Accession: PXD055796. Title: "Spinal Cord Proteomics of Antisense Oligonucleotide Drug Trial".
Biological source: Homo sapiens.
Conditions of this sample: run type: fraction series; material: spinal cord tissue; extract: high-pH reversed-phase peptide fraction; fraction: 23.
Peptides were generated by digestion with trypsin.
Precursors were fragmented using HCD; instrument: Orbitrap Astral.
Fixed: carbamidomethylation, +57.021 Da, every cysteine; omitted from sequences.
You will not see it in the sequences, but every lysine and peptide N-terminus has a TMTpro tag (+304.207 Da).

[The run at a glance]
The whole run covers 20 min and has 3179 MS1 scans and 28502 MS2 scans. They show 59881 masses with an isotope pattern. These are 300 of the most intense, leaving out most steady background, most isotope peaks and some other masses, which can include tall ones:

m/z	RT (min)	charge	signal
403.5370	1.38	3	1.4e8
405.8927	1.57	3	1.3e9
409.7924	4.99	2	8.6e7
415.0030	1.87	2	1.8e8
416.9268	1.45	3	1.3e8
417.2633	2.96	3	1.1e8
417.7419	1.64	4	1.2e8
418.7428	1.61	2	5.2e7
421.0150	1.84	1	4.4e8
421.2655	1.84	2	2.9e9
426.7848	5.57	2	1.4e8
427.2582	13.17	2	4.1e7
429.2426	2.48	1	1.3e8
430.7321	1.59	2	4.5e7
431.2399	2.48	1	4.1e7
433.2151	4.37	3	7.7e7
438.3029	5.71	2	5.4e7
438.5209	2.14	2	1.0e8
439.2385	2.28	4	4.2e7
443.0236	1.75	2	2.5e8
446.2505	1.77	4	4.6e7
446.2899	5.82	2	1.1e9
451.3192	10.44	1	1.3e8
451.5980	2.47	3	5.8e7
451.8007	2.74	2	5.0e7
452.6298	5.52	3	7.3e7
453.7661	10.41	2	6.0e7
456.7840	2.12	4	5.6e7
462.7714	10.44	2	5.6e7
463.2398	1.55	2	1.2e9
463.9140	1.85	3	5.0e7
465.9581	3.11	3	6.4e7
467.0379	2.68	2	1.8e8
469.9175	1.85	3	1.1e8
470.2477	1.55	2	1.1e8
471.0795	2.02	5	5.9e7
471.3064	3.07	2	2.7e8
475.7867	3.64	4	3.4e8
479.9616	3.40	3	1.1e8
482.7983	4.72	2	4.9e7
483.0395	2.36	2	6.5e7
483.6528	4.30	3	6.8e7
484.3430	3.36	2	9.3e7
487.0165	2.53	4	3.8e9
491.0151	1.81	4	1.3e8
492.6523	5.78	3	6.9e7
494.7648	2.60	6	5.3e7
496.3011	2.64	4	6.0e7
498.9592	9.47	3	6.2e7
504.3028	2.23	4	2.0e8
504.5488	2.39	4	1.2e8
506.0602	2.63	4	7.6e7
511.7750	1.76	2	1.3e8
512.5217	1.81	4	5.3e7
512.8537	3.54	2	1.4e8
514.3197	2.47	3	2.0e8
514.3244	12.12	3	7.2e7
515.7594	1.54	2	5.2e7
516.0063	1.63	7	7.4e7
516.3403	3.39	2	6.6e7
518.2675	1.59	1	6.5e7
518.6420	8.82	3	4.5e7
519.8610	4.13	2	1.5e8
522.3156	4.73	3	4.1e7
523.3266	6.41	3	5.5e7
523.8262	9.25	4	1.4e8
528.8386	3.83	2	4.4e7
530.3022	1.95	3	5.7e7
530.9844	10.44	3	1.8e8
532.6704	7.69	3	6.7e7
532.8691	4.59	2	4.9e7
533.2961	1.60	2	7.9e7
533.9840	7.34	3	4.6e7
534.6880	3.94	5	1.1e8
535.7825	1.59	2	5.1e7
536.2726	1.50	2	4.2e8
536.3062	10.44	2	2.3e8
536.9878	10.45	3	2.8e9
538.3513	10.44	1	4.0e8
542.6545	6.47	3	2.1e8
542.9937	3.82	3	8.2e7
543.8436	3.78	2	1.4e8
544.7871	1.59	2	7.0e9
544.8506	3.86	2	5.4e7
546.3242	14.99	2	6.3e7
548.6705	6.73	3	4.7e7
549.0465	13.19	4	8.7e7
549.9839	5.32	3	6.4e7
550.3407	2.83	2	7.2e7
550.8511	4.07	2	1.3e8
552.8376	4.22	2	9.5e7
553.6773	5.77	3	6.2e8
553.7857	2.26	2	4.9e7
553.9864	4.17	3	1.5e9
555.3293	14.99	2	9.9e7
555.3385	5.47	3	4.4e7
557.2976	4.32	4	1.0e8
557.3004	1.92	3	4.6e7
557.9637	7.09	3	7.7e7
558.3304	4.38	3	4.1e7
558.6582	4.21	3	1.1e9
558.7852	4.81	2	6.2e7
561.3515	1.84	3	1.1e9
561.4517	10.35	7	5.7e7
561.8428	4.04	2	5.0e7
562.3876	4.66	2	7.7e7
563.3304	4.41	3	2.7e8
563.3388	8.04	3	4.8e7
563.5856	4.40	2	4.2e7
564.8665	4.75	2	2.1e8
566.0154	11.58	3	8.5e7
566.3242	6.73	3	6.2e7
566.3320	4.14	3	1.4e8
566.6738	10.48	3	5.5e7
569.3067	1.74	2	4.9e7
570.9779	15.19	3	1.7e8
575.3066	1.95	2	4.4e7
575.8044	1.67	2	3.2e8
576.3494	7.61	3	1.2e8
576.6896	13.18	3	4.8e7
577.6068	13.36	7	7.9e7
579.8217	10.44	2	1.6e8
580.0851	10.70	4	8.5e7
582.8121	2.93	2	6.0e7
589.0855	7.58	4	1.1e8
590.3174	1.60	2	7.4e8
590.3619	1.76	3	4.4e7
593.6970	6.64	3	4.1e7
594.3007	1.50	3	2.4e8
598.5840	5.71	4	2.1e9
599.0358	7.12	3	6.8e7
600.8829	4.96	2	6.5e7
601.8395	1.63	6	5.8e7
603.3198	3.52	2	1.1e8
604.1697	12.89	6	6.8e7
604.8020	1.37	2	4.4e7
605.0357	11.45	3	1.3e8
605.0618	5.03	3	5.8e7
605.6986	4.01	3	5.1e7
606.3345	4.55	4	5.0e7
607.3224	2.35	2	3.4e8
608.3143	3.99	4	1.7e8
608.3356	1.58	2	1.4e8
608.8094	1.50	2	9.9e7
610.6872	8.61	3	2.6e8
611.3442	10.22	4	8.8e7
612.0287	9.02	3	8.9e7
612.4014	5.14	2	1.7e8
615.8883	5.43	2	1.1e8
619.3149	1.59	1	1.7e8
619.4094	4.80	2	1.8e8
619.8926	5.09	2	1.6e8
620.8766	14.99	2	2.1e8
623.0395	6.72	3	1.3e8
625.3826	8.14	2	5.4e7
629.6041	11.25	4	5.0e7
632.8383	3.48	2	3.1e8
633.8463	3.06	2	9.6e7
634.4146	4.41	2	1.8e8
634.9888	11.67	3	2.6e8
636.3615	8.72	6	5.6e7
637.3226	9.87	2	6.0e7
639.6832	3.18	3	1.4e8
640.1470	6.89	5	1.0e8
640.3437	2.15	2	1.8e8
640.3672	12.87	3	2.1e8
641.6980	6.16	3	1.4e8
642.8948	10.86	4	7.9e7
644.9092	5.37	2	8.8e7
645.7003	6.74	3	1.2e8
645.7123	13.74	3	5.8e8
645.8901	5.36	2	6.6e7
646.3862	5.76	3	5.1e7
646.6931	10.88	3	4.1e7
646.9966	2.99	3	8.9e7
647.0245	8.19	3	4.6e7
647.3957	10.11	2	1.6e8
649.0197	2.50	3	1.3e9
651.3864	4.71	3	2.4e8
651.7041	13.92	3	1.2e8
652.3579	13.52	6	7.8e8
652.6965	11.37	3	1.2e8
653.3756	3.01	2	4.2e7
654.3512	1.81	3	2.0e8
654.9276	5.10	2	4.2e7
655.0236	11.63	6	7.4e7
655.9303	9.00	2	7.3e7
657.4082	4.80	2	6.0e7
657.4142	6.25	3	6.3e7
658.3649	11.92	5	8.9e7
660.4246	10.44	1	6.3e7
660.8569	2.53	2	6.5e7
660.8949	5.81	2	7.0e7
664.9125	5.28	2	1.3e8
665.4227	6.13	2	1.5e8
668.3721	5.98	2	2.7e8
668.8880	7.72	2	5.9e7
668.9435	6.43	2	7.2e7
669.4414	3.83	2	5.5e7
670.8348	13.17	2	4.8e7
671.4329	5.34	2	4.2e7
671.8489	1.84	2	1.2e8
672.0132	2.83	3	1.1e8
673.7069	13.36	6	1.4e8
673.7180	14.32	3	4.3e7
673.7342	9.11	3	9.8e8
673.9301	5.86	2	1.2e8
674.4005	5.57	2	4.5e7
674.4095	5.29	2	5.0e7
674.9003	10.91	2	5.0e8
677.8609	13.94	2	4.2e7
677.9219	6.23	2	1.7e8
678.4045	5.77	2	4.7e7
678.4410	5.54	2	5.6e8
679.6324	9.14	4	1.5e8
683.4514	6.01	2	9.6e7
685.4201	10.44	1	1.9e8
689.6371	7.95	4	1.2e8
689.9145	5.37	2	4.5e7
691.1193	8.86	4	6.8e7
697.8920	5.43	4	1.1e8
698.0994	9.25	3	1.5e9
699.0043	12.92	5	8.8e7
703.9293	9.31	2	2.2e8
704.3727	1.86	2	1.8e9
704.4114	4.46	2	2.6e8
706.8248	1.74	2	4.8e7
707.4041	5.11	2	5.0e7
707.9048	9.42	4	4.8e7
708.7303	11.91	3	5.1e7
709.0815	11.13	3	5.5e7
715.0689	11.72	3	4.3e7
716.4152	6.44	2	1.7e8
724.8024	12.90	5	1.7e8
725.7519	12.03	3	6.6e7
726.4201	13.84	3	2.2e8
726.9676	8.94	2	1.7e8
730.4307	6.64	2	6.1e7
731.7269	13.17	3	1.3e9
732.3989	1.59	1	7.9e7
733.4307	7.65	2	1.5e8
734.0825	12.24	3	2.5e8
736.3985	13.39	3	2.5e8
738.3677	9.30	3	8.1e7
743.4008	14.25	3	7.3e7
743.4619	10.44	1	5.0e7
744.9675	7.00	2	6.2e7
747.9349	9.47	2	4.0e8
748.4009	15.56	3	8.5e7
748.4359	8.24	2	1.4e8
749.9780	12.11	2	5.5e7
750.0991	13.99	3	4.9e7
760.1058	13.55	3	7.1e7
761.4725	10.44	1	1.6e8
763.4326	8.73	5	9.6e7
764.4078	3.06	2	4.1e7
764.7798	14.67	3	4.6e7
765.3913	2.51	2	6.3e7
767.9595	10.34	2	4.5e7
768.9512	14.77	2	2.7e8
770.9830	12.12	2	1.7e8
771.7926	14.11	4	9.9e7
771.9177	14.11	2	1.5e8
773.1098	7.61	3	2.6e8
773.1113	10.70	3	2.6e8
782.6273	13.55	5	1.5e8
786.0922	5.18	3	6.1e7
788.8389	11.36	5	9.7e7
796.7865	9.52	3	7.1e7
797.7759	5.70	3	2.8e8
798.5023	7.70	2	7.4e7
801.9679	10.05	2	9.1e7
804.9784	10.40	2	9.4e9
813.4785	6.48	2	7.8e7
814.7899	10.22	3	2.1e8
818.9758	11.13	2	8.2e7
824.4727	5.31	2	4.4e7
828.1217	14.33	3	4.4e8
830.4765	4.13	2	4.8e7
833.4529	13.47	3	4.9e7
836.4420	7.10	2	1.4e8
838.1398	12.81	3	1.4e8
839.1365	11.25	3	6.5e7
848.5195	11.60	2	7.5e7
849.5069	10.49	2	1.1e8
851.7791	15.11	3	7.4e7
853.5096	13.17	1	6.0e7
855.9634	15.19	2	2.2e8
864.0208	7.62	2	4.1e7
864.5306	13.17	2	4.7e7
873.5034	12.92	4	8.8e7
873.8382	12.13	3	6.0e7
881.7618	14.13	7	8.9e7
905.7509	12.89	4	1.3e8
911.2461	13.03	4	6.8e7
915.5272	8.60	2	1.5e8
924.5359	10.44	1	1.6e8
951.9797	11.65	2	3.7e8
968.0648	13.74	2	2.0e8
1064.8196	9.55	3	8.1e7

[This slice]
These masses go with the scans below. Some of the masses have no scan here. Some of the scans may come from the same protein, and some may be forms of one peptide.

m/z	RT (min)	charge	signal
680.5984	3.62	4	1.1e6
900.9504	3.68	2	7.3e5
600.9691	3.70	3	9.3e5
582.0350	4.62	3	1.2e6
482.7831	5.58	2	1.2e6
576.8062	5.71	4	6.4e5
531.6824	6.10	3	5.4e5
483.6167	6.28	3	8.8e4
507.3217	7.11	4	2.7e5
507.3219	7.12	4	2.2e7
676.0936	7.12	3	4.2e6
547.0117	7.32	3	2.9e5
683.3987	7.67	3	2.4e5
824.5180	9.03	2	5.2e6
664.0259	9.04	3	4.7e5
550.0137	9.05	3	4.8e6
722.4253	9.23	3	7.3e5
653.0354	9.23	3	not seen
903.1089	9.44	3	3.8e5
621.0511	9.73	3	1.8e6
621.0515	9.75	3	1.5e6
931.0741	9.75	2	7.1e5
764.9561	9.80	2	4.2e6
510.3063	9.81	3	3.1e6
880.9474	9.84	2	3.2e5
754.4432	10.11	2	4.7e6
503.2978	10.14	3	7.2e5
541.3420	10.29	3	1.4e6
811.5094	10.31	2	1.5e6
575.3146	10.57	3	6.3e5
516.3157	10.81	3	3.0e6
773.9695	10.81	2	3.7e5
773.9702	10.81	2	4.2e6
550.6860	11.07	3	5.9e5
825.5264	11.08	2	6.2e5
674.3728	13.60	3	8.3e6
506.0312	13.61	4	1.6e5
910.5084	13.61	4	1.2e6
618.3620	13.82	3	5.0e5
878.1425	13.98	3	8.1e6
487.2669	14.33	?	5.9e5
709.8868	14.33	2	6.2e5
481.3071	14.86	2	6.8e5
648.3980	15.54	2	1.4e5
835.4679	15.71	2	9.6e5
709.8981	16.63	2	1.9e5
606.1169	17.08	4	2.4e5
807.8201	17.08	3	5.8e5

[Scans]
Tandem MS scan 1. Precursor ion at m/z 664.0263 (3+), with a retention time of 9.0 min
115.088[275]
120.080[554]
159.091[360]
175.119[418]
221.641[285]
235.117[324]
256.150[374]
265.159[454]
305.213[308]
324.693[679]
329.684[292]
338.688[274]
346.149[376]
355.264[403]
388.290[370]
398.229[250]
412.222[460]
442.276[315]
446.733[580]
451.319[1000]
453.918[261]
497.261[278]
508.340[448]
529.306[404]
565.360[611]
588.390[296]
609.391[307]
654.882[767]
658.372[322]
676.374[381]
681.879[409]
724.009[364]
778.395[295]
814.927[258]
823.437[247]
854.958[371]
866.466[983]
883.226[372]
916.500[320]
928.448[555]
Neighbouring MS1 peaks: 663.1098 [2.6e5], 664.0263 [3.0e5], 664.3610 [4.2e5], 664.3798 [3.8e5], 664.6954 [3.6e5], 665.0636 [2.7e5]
Peptide matches:
- HSFFSTIDWNK (prob. 99%)
Interpreted peaks:
120.080  F immonium
159.091  W immonium
221.641  b1++
256.150  b2-H2O++
265.159  b2++
305.213  tag ion
329.684  b3-H2O++
338.688  b3++
412.222  b4++
442.276  b1
446.733  b5-H2O++
451.319  y1
497.261  b6-H2O++
529.306  b2
565.360  y2
658.372  b3-H2O
676.374  b3
823.437  b4
866.466  y4

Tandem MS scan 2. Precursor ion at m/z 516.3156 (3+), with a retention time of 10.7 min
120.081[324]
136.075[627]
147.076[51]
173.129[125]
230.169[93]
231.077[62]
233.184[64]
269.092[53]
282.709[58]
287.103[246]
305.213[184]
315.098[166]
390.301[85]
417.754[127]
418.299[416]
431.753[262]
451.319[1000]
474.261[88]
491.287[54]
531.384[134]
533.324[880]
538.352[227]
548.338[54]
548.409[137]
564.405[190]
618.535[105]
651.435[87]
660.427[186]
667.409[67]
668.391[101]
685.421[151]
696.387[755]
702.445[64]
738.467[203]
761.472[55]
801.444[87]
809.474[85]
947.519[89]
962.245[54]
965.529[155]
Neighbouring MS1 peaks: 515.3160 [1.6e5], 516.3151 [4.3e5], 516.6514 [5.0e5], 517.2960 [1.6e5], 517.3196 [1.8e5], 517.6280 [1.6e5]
Peptide matches:
- LDYLSSLK (prob. 99%)
Interpreted peaks:
136.075  Y immonium
282.709  y2++
305.213  tag ion
390.301  a1
418.299  b1
451.319  y1
533.324  b2
564.405  y2
651.435  y3
668.391  a3
696.387  b3
738.467  y4
809.474  b4
965.529  b6-H2O

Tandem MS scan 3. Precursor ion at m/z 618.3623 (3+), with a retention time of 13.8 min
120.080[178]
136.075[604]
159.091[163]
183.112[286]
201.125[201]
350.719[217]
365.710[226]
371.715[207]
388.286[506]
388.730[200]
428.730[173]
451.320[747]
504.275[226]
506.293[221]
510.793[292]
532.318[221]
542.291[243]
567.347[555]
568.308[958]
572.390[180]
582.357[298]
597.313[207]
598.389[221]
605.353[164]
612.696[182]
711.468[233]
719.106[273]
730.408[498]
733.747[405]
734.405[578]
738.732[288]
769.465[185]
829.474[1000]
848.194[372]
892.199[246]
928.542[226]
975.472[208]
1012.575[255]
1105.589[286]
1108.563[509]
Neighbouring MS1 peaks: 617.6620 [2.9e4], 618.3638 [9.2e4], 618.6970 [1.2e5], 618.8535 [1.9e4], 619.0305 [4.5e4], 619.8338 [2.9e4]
Peptide matches:
- YVYVVTELMK (prob. 99%)
Interpreted peaks:
136.075  Y immonium
451.320  y1
567.347  b2
582.357  y2
730.408  b3
829.474  b4
928.542  b5

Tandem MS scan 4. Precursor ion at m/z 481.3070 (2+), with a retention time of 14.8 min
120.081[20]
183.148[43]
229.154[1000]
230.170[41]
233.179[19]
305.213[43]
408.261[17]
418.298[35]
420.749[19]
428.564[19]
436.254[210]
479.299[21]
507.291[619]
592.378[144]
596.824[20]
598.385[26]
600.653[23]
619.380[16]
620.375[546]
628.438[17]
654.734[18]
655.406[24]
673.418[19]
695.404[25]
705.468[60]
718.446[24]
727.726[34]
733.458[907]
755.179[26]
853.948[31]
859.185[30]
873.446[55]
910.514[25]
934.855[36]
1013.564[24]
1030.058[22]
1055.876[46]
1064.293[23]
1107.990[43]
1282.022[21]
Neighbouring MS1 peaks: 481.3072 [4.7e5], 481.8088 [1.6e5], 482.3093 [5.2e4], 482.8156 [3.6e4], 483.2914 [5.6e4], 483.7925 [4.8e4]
Peptide matches: none found

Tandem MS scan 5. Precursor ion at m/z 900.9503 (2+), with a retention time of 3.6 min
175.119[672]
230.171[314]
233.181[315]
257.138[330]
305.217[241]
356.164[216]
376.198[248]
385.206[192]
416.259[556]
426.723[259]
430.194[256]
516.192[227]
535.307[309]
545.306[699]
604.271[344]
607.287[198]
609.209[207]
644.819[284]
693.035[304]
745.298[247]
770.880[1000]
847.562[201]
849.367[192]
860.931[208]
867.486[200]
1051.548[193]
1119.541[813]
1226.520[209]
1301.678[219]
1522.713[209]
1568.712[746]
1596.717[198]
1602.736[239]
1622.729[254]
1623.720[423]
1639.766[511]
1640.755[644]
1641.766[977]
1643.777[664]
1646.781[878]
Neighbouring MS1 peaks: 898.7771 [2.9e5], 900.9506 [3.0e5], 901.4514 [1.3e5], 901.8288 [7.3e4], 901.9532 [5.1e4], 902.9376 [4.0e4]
Peptide matches:
- TEFSTQEEEQLR (prob. 90%)
Interpreted peaks:
175.119  y1
305.217  tag ion
416.259  y3
535.307  b2
545.306  y4
1119.541  y9

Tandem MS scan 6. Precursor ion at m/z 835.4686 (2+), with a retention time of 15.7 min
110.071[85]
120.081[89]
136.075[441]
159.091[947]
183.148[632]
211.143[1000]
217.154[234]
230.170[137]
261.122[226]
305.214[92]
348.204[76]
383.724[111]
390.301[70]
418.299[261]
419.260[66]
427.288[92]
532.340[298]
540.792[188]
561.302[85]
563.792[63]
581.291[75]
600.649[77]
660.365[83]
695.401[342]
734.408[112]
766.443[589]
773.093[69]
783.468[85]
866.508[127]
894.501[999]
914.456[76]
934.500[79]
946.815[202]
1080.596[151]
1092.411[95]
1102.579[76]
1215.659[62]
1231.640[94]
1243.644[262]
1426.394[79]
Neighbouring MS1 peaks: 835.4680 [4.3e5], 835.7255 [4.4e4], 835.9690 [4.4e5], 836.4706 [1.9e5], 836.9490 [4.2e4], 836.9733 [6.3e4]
Peptide matches:
- LNYAQWYPIVV (prob. 99%)
Interpreted peaks:
136.075  Y immonium
159.091  W immonium
183.148  int(PI-CO)
211.143  int(PI)
217.154  y2
261.122  int(YP)
305.214  tag ion
390.301  a1
418.299  b1
427.288  y4
532.340  b2
695.401  b3
766.443  b4
866.508  a5
894.501  b5
1080.596  b6
1243.644  b7

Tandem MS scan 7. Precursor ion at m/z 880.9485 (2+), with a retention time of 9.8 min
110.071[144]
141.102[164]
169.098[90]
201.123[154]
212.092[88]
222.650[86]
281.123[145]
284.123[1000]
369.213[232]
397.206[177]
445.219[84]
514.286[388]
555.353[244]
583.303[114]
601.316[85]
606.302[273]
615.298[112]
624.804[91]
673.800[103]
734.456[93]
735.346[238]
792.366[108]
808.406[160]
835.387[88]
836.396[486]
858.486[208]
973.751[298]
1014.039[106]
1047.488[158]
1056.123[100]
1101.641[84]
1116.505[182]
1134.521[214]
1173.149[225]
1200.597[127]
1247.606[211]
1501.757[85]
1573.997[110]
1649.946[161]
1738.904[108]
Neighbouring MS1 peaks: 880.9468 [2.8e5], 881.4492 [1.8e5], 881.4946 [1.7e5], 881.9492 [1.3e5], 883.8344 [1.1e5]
Peptide matches:
- EGDETPNSIPADIV (prob. 85%)
Interpreted peaks:
284.123  int(PAD)
369.213  int(SIPA)
397.206  int(IPAD)
514.286  y5
606.302  b3
735.346  b4
836.396  b5
1047.488  b7
1116.505  b8-H2O
1134.521  b8
1247.606  b9

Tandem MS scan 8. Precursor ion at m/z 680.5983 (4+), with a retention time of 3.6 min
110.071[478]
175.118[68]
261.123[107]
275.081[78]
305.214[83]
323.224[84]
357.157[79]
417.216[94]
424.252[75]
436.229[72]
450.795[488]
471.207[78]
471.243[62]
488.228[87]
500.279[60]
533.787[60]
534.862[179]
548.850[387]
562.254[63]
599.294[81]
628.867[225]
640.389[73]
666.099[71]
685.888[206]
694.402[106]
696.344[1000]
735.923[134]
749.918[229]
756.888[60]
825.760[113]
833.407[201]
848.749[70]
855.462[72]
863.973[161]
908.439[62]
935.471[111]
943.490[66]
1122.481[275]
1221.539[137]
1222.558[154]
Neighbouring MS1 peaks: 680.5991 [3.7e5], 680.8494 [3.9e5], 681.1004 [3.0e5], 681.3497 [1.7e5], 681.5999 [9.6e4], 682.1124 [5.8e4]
Peptide matches:
- YKPVCNQVECHPYFNR (prob. 99%)
Interpreted peaks:
110.071  H immonium
175.118  y1
261.123  int(PY)
275.081  int(CN)
305.214  tag ion
357.157  int(PVC)
436.229  y3
450.795  b2++
548.850  b4++
599.294  y4
628.867  b5++
685.888  b6++
696.344  y5
749.918  b7++
833.407  y6
855.462  b9-NH3++
863.973  b9++
935.471  b10-NH3++
1122.481  y8
1221.539  y9

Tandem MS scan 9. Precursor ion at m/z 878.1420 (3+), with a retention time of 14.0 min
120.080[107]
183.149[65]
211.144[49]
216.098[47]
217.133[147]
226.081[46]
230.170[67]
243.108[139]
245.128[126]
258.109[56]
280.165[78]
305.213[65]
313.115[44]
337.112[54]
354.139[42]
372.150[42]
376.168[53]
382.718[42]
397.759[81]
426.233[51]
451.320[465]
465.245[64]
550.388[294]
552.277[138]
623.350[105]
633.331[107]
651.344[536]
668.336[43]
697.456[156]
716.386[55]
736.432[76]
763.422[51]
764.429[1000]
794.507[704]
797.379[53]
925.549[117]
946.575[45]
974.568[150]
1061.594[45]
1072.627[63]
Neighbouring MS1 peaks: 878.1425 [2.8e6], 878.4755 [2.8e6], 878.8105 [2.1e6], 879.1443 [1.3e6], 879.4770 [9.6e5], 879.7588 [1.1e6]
Peptide matches:
- CSVLPLSQNQEFMPFVK (prob. 99%)
Interpreted peaks:
120.080  F immonium
183.149  int(LP-CO)
211.144  int(LP)
216.098  int(SQ)
217.133  int(PF-CO)
243.108  int(QN)
245.128  int(PF)
258.109  int(QE)
305.213  tag ion
354.139  int(NQE-H2O)
372.150  int(NQE)
376.168  int(FMP)
397.759  y4++
426.233  int(PLSQ)
451.320  y1
465.245  b1
550.388  y2
552.277  b2
623.350  a3
633.331  b3-H2O
651.344  b3
668.336  int(PLSQNQ)
697.456  y3
736.432  a4
764.429  b4
794.507  y4
925.549  y5
946.575  a6
974.568  b6
1061.594  b7
1072.627  y6

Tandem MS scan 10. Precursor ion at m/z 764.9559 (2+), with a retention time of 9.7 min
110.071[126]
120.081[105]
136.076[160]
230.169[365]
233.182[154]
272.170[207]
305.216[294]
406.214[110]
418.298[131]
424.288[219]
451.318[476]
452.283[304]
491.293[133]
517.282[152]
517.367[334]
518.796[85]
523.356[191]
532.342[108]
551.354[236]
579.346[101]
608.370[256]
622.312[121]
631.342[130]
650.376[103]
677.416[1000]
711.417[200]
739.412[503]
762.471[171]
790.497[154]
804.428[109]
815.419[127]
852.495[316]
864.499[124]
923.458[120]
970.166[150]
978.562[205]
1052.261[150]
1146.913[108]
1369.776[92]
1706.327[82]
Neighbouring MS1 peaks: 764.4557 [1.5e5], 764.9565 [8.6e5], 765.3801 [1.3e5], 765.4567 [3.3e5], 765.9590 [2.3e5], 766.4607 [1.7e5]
Peptide matches:
- FVGMLPEK (prob. 99%)
Interpreted peaks:
120.081  F immonium
305.216  tag ion
424.288  a1
451.318  y1
452.283  b1
523.356  a2
551.354  b2
608.370  b3
677.416  y3
711.417  a4
739.412  b4
790.497  y4
852.495  b5
978.562  y6

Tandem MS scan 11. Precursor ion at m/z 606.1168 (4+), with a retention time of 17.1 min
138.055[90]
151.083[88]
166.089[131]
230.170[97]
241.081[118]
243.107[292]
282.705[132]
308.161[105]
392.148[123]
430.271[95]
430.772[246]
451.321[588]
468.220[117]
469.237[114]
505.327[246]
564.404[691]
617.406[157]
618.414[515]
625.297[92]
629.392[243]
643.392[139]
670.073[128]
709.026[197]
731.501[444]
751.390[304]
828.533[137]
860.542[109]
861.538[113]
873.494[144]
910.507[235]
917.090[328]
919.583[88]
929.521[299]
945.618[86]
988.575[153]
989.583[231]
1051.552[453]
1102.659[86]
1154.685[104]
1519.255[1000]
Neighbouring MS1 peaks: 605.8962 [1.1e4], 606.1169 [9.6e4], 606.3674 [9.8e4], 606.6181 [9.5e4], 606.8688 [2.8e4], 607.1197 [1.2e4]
Peptide matches:
- LSLLEELSLAENQLLK (prob. 99%)
Interpreted peaks:
282.705  y2++
451.321  y1
505.327  b2
564.404  y2
618.414  b3
731.501  b4
860.542  b5
861.538  b5 isotope
919.583  y5
989.583  b6
1102.659  b7

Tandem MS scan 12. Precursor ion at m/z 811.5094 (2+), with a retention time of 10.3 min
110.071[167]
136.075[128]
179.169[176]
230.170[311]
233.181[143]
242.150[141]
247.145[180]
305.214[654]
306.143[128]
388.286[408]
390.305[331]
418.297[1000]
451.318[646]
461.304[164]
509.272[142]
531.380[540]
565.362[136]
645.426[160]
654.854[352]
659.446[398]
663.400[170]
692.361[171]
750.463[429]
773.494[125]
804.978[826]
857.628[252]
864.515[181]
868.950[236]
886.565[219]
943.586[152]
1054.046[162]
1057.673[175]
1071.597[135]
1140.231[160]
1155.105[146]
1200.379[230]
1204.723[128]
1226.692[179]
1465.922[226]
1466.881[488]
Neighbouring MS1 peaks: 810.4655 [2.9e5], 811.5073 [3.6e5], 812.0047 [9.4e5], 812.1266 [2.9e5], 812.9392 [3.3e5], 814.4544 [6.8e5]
Peptide matches:
- LLQNIGIDK (prob. 99%)
Interpreted peaks:
305.214  tag ion
390.305  a1
418.297  b1
451.318  y1
531.380  b2
659.446  b3
886.565  b5
943.586  b6
1204.723  y8

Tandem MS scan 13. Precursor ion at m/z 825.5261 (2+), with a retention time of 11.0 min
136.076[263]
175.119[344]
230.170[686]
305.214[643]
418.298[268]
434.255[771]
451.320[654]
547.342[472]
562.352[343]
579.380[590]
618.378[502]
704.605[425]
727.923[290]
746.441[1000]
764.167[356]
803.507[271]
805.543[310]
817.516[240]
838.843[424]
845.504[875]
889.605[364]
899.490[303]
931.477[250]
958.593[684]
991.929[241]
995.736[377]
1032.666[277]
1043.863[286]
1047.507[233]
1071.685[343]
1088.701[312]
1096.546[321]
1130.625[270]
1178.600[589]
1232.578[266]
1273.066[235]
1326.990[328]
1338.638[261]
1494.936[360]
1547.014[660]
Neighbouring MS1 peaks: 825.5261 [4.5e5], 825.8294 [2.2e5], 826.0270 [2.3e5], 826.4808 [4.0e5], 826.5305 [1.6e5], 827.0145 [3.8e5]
Peptide matches:
- ELAQVLLQK (prob. 99%)
Interpreted peaks:
305.214  tag ion
434.255  b1
451.320  y1
547.342  b2
562.352  y2-NH3
579.380  y2
618.378  b3
746.441  b4
805.543  y4
845.504  b5
958.593  b6
1032.666  y6
1071.685  b7

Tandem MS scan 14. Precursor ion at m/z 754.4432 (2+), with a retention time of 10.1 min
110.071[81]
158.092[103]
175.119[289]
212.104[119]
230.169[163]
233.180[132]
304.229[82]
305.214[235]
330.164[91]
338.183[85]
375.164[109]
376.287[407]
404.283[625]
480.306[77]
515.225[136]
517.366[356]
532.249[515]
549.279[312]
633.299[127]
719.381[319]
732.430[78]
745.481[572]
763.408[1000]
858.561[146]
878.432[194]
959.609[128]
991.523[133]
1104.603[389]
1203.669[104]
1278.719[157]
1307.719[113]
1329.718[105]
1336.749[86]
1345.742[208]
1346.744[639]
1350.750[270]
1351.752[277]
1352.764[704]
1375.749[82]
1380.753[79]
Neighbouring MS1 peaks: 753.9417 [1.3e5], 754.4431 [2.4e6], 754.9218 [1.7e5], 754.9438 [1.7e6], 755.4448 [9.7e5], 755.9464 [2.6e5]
Peptide matches:
- VILDLTPNYR (prob. 99%)
Interpreted peaks:
158.092  y1-NH3
175.119  y1
212.104  int(PN)
305.214  tag ion
330.164  int(DLT)
338.183  y2
375.164  int(PNY)
376.287  a1
404.283  b1
517.366  b2
532.249  y4-NH3
549.279  y4
633.299  y5-NH3
745.481  b4
763.408  y6
858.561  b5
878.432  y7
959.609  b6
991.523  y8
1104.603  y9

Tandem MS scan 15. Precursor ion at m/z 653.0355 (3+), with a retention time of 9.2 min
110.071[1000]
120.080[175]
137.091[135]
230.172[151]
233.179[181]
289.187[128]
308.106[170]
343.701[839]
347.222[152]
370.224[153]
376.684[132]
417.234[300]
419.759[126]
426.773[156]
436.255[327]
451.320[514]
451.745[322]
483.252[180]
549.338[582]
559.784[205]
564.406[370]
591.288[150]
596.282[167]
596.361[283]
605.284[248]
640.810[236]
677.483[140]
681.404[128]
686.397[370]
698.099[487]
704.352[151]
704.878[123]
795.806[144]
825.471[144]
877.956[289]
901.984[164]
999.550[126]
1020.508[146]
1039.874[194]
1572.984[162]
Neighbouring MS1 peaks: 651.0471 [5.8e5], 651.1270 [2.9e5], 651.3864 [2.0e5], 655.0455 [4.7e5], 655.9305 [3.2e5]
Peptide matches:
- MIHFCSEALLK (prob. 99%)
Interpreted peaks:
110.071  H immonium
120.080  F immonium
308.106  int(FC)
343.701  b3++
417.234  b4++
436.255  b1
451.320  y1
549.338  b2
564.406  y2
596.282  b7-H2O++
605.284  b7++
640.810  b8++
677.483  y3
686.397  b3
704.878  y9++

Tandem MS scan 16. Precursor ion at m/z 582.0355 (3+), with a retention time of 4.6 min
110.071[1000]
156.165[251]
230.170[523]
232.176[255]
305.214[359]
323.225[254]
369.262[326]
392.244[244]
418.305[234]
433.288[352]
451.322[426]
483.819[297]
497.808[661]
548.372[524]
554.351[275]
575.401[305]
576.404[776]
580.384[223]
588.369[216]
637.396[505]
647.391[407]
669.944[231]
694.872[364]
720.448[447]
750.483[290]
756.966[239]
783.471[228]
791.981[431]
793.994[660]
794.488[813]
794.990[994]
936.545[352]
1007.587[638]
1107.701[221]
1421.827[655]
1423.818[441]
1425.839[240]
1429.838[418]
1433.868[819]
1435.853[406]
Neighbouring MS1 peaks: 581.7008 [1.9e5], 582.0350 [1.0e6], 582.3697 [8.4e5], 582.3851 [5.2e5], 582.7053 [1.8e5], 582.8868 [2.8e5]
Peptide matches:
- KAGEIWK (prob. 99%)
Interpreted peaks:
305.214  tag ion
369.262  b1++
433.288  b3++
451.322  y1
497.808  b4++
554.351  b5++
637.396  y2
647.391  b6++
750.483  y3
936.545  y5
1007.587  y6
1107.701  b5

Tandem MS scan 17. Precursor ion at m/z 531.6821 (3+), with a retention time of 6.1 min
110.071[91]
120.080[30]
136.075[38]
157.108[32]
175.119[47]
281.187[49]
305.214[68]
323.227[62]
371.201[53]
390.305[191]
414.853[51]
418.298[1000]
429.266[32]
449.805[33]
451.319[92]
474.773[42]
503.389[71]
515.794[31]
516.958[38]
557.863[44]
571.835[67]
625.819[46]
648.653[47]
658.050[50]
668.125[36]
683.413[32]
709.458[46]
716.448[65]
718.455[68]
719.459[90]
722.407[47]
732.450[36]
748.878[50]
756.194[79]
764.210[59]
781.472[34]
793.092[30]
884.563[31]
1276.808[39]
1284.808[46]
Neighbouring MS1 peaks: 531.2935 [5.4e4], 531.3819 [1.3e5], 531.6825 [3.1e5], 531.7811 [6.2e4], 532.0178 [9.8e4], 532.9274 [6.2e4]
Peptide matches:
- IRDVLIQK (prob. 35%)
Interpreted peaks:
305.214  tag ion
371.201  int(RDV)
390.305  a1
418.298  b1
451.319  y1
884.563  b5-NH3

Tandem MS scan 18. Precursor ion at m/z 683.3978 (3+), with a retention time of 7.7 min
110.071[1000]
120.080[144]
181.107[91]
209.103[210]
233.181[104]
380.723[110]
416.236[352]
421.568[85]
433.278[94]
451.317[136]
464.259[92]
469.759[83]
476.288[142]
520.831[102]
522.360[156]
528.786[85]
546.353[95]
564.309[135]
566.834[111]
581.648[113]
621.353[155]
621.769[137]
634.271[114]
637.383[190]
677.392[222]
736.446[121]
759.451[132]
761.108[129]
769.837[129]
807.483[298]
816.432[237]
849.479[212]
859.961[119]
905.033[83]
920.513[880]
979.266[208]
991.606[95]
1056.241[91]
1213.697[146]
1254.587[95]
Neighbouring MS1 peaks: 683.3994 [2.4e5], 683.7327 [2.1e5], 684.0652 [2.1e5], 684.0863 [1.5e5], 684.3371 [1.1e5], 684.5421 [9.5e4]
Peptide matches:
- QMLTAAHALAVDAK (prob. 99%)
Interpreted peaks:
110.071  H immonium
181.107  int(AH-CO)
209.103  int(AH)
433.278  b1
451.317  y1
522.360  y2
564.309  b2
621.353  b9++
637.383  y3
677.392  b3
736.446  y4
807.483  y5
849.479  b5
920.513  b6
991.606  y7

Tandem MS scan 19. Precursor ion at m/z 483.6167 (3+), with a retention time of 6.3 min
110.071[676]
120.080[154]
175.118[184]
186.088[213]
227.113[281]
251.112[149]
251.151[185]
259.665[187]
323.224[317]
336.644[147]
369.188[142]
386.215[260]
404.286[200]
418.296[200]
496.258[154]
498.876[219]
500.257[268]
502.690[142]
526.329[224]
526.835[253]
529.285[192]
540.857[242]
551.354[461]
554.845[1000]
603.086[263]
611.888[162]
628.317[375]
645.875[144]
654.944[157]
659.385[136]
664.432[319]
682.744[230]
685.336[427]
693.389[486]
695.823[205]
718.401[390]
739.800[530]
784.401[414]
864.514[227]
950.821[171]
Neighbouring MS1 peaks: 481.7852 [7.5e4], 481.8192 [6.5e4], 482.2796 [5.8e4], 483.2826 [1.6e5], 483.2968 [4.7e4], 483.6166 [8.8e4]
Peptide matches:
- VFIVGGANPNR selected as M+1 (prob. 99%)
Interpreted peaks:
120.080  F immonium
175.118  y1
186.088  int(GGA)
369.188  y3-NH3
386.215  y3
404.286  b1
500.257  y4
551.354  b2
628.317  y6
664.432  b3
685.336  y7
784.401  y8

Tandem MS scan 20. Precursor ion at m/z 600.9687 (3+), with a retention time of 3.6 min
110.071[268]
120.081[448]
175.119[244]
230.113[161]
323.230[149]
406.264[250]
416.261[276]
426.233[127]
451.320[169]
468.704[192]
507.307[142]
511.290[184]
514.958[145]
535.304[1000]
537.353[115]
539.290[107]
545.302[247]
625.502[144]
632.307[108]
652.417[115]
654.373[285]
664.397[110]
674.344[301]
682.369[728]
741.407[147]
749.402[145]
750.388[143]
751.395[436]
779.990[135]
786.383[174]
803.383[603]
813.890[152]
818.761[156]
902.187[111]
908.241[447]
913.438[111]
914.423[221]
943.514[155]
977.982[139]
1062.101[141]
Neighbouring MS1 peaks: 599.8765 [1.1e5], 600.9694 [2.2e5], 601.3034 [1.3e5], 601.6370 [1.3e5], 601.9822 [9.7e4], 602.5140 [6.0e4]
The same neutral mass as scan 5, in a different charge state and at about the same time. Recurring here: that scan's b2, y1, y3 and y4.
Peptide matches:
- TEFSTQEEEQLR (prob. 99%)
Interpreted peaks:
120.081  F immonium
175.119  y1
230.113  int(TQ)
406.264  b1
416.261  y3
507.307  a2
535.304  b2
545.302  y4
654.373  a3
674.344  y5
682.369  b3
751.395  b4-H2O
803.383  y6
913.438  y7-H2O
914.423  y7-NH3

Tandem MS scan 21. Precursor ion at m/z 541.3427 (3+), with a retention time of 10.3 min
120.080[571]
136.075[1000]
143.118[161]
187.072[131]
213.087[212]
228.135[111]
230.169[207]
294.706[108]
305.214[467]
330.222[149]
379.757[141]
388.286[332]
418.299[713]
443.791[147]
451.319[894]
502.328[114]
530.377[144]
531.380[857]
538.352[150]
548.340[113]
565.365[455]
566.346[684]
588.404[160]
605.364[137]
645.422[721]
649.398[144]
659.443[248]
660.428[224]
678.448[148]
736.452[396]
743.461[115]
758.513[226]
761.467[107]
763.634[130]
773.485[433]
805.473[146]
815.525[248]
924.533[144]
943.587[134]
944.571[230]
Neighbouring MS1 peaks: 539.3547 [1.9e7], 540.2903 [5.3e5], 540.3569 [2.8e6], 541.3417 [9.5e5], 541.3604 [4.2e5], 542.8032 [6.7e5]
Same neutral mass as scan 12, at another charge and at about the same time. Shared peaks include that scan's b1, b2, b3, b6 and y1.
Peptide matches:
- LLQNIGIDK (prob. 99%)
Interpreted peaks:
305.214  tag ion
418.299  b1
451.319  y1
531.380  b2
548.340  y2-H2O
566.346  y2
659.443  b3
736.452  y4
773.485  b4
943.587  b6

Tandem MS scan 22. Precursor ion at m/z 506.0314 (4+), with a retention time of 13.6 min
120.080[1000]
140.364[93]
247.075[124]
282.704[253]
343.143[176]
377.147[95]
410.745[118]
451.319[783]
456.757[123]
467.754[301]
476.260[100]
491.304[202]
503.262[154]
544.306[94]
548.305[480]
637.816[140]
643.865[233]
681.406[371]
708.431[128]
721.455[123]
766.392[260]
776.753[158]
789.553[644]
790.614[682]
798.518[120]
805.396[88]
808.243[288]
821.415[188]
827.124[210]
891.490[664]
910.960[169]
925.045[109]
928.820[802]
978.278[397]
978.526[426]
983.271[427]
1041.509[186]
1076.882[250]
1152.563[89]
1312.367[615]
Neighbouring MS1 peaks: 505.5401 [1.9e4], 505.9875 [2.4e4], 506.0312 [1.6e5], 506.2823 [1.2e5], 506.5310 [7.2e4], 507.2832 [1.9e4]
Peptide matches:
- GGELCLSMASFLK (prob. 99%)
Interpreted peaks:
120.080  F immonium
282.704  y2++
377.147  int(SMAS)
451.319  y1
544.306  y7++
548.305  b3
798.518  y4
821.415  b5
1152.563  b8

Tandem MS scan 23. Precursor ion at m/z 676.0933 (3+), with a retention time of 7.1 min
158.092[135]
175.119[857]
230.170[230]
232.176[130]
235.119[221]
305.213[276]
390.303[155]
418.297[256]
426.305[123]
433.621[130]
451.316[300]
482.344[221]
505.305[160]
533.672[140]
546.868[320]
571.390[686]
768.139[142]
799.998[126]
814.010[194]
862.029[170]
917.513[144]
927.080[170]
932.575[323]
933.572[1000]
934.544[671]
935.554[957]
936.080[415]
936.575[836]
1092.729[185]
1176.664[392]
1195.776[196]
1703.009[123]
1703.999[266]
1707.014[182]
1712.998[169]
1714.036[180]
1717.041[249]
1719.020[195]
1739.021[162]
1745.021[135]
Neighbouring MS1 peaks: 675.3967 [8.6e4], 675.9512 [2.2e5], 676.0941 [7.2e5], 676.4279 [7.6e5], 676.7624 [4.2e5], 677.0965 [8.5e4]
Peptide matches:
- LKLEPHEGLLLR (prob. 99%)
Interpreted peaks:
158.092  y1-NH3
175.119  y1
305.213  tag ion
390.303  a1
418.297  b1
482.344  b3++
546.868  b4++
571.390  y5
917.513  y8-NH3
934.544  y8
1092.729  b4
1176.664  y10

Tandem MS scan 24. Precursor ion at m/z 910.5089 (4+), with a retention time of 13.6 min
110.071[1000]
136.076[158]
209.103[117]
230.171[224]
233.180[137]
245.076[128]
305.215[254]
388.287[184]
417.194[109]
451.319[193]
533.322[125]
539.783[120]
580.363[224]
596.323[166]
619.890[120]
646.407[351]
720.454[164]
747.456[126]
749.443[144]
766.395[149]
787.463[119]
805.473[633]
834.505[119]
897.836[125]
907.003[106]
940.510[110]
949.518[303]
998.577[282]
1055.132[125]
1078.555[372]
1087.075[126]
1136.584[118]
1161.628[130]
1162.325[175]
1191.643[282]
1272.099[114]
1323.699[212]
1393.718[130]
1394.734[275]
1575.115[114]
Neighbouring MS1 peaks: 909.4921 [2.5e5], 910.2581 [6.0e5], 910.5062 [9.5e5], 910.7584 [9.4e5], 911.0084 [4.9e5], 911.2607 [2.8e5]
Peptide matches:
- EVITSDELMAHLGNCLLSIKPQEK selected as M+1 (prob. 90%)
Interpreted peaks:
110.071  H immonium
209.103  int(AH)
245.076  int(DE)
305.215  tag ion
417.194  int(ITSD)
451.319  y1
533.322  b2
580.363  y2
646.407  b3
747.456  b4
787.463  y4-H2O
805.473  y4
949.518  b6
1078.555  b7
1191.643  b8
1393.718  b10

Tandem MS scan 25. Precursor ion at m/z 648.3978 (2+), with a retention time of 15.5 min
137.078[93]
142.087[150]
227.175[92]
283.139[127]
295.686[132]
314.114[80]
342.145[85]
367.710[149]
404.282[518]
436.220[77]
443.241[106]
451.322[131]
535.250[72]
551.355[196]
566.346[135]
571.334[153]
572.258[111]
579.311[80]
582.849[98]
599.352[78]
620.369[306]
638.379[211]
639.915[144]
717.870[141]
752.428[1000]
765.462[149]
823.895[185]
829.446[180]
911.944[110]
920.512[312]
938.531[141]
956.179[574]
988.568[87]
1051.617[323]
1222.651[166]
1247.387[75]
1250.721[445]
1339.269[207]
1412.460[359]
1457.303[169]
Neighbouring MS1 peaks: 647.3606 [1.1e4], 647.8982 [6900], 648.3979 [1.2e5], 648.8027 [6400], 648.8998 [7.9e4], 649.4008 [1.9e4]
Peptide matches:
- VFSNVSIIL (prob. 98%)
Interpreted peaks:
227.175  y2-H2O
404.282  b1
551.355  b2
620.369  b3-H2O
638.379  b3
752.428  b4
920.512  b6-H2O
938.531  b6
1051.617  b7

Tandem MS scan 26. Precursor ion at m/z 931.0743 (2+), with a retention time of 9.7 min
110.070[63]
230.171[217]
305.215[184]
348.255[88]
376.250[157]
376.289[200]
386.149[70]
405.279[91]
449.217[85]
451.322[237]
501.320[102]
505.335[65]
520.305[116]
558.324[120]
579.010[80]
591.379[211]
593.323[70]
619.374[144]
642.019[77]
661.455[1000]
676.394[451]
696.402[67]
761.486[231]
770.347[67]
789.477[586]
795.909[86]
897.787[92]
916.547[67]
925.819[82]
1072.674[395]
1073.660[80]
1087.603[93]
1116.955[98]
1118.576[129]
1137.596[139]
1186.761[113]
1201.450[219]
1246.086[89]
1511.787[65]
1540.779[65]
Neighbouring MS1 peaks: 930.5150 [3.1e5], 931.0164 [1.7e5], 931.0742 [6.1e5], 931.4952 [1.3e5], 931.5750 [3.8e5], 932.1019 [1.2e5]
Peptide matches:
- ASGVGLPGGSLPIK (prob. 99%)
Interpreted peaks:
305.215  tag ion
348.255  a1
376.250  b1
451.322  y1
520.305  b3
591.379  a4
619.374  b4
661.455  y3
676.394  b5
761.486  a6
789.477  b6
1072.674  y8
1087.603  b10

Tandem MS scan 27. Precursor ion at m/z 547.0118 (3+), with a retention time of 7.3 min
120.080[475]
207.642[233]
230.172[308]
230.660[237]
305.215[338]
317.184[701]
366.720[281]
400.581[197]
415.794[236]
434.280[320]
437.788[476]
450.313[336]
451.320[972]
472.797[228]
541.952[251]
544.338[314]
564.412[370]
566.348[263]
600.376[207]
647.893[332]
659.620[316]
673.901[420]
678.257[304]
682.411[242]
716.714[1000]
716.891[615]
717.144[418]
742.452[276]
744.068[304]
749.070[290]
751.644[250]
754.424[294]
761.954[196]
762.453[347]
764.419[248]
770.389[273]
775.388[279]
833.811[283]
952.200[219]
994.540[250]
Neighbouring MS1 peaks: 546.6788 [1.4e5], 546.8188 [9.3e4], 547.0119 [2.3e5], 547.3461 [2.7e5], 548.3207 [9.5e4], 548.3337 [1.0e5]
Peptide matches:
- RGDVLVMLK (prob. 98%)
Interpreted peaks:
305.215  tag ion
317.184  b3++
366.720  b4++
451.320  y1
472.797  b6++

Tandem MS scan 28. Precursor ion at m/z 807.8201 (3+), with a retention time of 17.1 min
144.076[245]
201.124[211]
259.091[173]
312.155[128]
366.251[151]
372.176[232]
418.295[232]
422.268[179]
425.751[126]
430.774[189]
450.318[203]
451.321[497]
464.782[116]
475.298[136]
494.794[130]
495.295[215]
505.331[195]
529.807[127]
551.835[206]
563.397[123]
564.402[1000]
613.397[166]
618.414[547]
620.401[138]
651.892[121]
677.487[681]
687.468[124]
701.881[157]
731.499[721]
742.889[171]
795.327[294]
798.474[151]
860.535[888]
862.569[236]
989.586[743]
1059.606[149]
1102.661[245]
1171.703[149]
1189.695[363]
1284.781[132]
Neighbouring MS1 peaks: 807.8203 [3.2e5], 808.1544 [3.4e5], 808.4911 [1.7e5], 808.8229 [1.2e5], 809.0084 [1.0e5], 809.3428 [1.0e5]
Same neutral mass as scan 11, in a different charge state and at about the same time. Shared peaks include that scan's b2, b3, b4, b5, b6, b7, y1 and y2.
Peptide matches:
- LSLLEELSLAENQLLK (prob. 99%)
Interpreted peaks:
201.124  int(SL)
259.091  int(EE)
372.176  int(LEE)
418.295  b1
451.321  y1
505.331  b2
551.835  y7-NH3++
564.402  y2
618.414  b3
651.892  y9-NH3++
677.487  y3
731.499  b4
860.535  b5
989.586  b6
1102.661  b7
1171.703  b8-H2O
1189.695  b8
1284.781  b9-H2O

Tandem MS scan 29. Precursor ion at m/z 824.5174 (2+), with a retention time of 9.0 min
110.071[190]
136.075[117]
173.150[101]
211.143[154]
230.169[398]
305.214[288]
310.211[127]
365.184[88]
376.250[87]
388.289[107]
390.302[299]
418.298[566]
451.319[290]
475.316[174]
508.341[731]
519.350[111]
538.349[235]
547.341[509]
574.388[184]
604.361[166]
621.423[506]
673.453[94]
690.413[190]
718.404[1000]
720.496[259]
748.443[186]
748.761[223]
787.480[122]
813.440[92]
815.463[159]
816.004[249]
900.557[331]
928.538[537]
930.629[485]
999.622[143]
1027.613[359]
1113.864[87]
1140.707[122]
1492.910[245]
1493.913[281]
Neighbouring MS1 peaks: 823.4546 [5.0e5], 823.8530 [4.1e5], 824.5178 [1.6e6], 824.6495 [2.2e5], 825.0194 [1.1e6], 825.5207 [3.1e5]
Peptide matches:
- LEGNPIVLGK (prob. 99%)
Interpreted peaks:
211.143  int(PI)
305.214  tag ion
310.211  int(PIV)
390.302  a1
418.298  b1
451.319  y1
508.341  y2
519.350  a2
547.341  b2
604.361  b3
621.423  y3
690.413  a4
718.404  b4
720.496  y4
815.463  b5
816.004  prec-NH3++
928.538  b6
930.629  y6
1027.613  b7

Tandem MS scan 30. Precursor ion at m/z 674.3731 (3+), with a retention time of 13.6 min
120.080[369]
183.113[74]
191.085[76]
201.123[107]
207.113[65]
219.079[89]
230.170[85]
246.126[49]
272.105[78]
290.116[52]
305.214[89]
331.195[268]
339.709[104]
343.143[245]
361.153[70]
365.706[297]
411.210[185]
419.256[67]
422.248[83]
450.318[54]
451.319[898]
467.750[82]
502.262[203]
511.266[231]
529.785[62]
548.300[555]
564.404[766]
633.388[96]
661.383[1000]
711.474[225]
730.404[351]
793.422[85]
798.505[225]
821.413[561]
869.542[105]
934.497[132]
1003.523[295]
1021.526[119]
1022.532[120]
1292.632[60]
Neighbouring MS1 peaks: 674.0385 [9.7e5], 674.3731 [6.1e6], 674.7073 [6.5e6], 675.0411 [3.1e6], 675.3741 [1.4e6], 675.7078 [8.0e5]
Same neutral mass as scan 22, in a different charge state and at about the same time. The peaks in common include scan 22's b3, b5, y1 and y4.
Peptide matches:
- GGELCLSMASFLK (prob. 99%)
Interpreted peaks:
120.080  F immonium
183.113  int(LS-H2O)
191.085  int(SM-CO)
201.123  int(LS)
219.079  int(SM)
272.105  int(SMA-H2O)
290.116  int(SMA)
305.214  tag ion
343.143  int(CLS-H2O)
361.153  int(CLS)
419.256  b2
451.319  y1
548.300  b3
564.404  y2
633.388  a4
661.383  b4
711.474  y3
793.422  y11-NH3++
798.505  y4
821.413  b5
869.542  y5
934.497  b6
1003.523  b7-H2O
1021.526  b7
1022.532  b7 isotope
1292.632  b10-H2O

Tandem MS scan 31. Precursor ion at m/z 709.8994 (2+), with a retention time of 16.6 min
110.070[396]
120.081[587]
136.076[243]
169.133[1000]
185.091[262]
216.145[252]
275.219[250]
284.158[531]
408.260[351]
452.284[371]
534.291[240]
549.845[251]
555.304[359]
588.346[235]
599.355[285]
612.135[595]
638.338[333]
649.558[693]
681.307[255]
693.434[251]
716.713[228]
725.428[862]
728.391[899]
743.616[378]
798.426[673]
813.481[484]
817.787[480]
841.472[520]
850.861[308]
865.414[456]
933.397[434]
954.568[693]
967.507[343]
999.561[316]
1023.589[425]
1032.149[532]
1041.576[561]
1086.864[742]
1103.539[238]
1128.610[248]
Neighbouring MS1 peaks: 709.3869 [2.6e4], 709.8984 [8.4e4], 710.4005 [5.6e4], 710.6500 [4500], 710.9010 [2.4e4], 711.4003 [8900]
Peptide matches:
- FFEILSPVY (prob. 99%)
Interpreted peaks:
120.081  F immonium
136.076  Y immonium
284.158  int(SPV)
452.284  b1
599.355  b2
728.391  b3
813.481  a4
841.472  b4
954.568  b5
967.507  y8
1023.589  b6-H2O
1041.576  b6

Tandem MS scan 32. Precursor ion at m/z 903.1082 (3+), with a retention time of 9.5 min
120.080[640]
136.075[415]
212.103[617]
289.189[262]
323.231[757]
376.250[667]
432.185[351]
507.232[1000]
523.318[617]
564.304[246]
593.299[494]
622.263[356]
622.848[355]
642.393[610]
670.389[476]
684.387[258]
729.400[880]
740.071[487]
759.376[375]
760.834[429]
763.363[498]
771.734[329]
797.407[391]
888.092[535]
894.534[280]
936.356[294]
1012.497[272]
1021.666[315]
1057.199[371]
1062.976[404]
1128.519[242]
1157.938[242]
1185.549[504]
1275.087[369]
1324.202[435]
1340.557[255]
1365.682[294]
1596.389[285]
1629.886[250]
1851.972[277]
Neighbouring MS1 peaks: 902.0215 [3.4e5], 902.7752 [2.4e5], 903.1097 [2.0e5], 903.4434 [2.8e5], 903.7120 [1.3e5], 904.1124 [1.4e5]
Peptide matches: unidentified

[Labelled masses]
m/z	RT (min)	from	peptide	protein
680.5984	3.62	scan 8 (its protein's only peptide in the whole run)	YKPVCNQVECHPYFNR	AKR1C3 (rests on one peptide)
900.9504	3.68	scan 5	TEFSTQEEEQLR	PHYHD1
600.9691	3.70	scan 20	TEFSTQEEEQLR	PHYHD1
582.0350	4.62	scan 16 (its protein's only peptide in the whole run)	KAGEIWK	SSRP1 (rests on one peptide)
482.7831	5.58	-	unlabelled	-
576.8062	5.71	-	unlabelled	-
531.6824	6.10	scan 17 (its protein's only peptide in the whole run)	IRDVLIQK (only a guess)	IMPACT, if the peptide is right (rests on one peptide)
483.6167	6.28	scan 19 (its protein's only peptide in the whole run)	VFIVGGANPNR selected as M+1	RABEPK (rests on one peptide)
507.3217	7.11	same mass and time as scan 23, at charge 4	LKLEPHEGLLLR	SLC3A2
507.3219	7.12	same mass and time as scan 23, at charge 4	LKLEPHEGLLLR	SLC3A2
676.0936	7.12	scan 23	LKLEPHEGLLLR	SLC3A2
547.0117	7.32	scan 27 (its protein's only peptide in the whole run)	RGDVLVMLK	SH3D19 (rests on one peptide)
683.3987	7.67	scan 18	QMLTAAHALAVDAK	PTK2
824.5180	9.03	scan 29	LEGNPIVLGK	OGN
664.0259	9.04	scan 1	HSFFSTIDWNK	RPS6KA3
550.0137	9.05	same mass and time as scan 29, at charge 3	LEGNPIVLGK	OGN
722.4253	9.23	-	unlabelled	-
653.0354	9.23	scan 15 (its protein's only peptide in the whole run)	MIHFCSEALLK	HECTD1 (rests on one peptide)
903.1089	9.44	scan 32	unlabelled	-
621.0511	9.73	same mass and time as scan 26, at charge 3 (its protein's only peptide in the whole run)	ASGVGLPGGSLPIK	LDB3 (rests on one peptide)
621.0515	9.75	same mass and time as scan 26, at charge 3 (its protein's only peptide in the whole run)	ASGVGLPGGSLPIK	LDB3 (rests on one peptide)
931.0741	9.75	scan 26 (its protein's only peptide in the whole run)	ASGVGLPGGSLPIK	LDB3 (rests on one peptide)
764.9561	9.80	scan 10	FVGMLPEK	DSTN
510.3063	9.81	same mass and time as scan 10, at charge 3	FVGMLPEK	DSTN
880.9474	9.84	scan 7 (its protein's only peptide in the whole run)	EGDETPNSIPADIV	DNAJB4 (rests on one peptide)
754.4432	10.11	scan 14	VILDLTPNYR	SLC3A2
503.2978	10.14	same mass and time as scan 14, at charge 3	VILDLTPNYR	SLC3A2
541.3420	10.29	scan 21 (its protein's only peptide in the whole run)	LLQNIGIDK	SLC39A6 (rests on one peptide)
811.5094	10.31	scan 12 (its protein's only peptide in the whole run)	LLQNIGIDK	SLC39A6 (rests on one peptide)
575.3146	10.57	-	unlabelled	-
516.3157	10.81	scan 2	LDYLSSLK	SLC3A2
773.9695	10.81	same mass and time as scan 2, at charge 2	LDYLSSLK	SLC3A2
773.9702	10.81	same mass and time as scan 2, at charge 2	LDYLSSLK	SLC3A2
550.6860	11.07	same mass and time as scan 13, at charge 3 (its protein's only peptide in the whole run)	ELAQVLLQK	MMAA (rests on one peptide)
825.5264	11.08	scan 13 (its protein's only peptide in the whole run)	ELAQVLLQK	MMAA (rests on one peptide)
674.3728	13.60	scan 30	GGELCLSMASFLK	ACOT1 (or a close relative)
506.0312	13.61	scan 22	GGELCLSMASFLK	ACOT1 (or a close relative)
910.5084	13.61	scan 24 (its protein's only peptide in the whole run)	EVITSDELMAHLGNCLLSIKPQEK selected as M+1	MINDY1 (rests on one peptide)
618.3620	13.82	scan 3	YVYVVTELMK	RPS6KA3
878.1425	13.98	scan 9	CSVLPLSQNQEFMPFVK	GARS1
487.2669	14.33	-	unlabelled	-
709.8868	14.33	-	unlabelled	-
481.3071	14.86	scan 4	unlabelled	-
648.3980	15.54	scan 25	VFSNVSIIL	GNA13
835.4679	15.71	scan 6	LNYAQWYPIVV	TJP1
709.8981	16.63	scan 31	FFEILSPVY	PTK2
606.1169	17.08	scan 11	LSLLEELSLAENQLLK	OGN
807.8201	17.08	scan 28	LSLLEELSLAENQLLK	OGN

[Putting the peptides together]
- Scans 1 and 3: 2 peptides of Ribosomal protein S6 kinase alpha-3 (RPS6KA3, P51812). These scans cover residues 324-334 and 488-497 of its 740 residues.
- Scans 2, 14 and 23: 3 peptides of Amino acid transporter heavy chain SLC3A2 (SLC3A2, P08195). These scans cover residues 248-255, 304-313 and 614-625 of its 630 residues.
- Scans 11, 28 and 29: 2 peptides of Mimecan (OGN, P20774). These scans cover residues 166-181 and 272-281 of its 298 residues.
- Scans 18 and 31: 2 peptides of Focal adhesion kinase 1 (PTK2, Q05397). These scans cover residues 243-251 and 1019-1032 of its 1052 residues.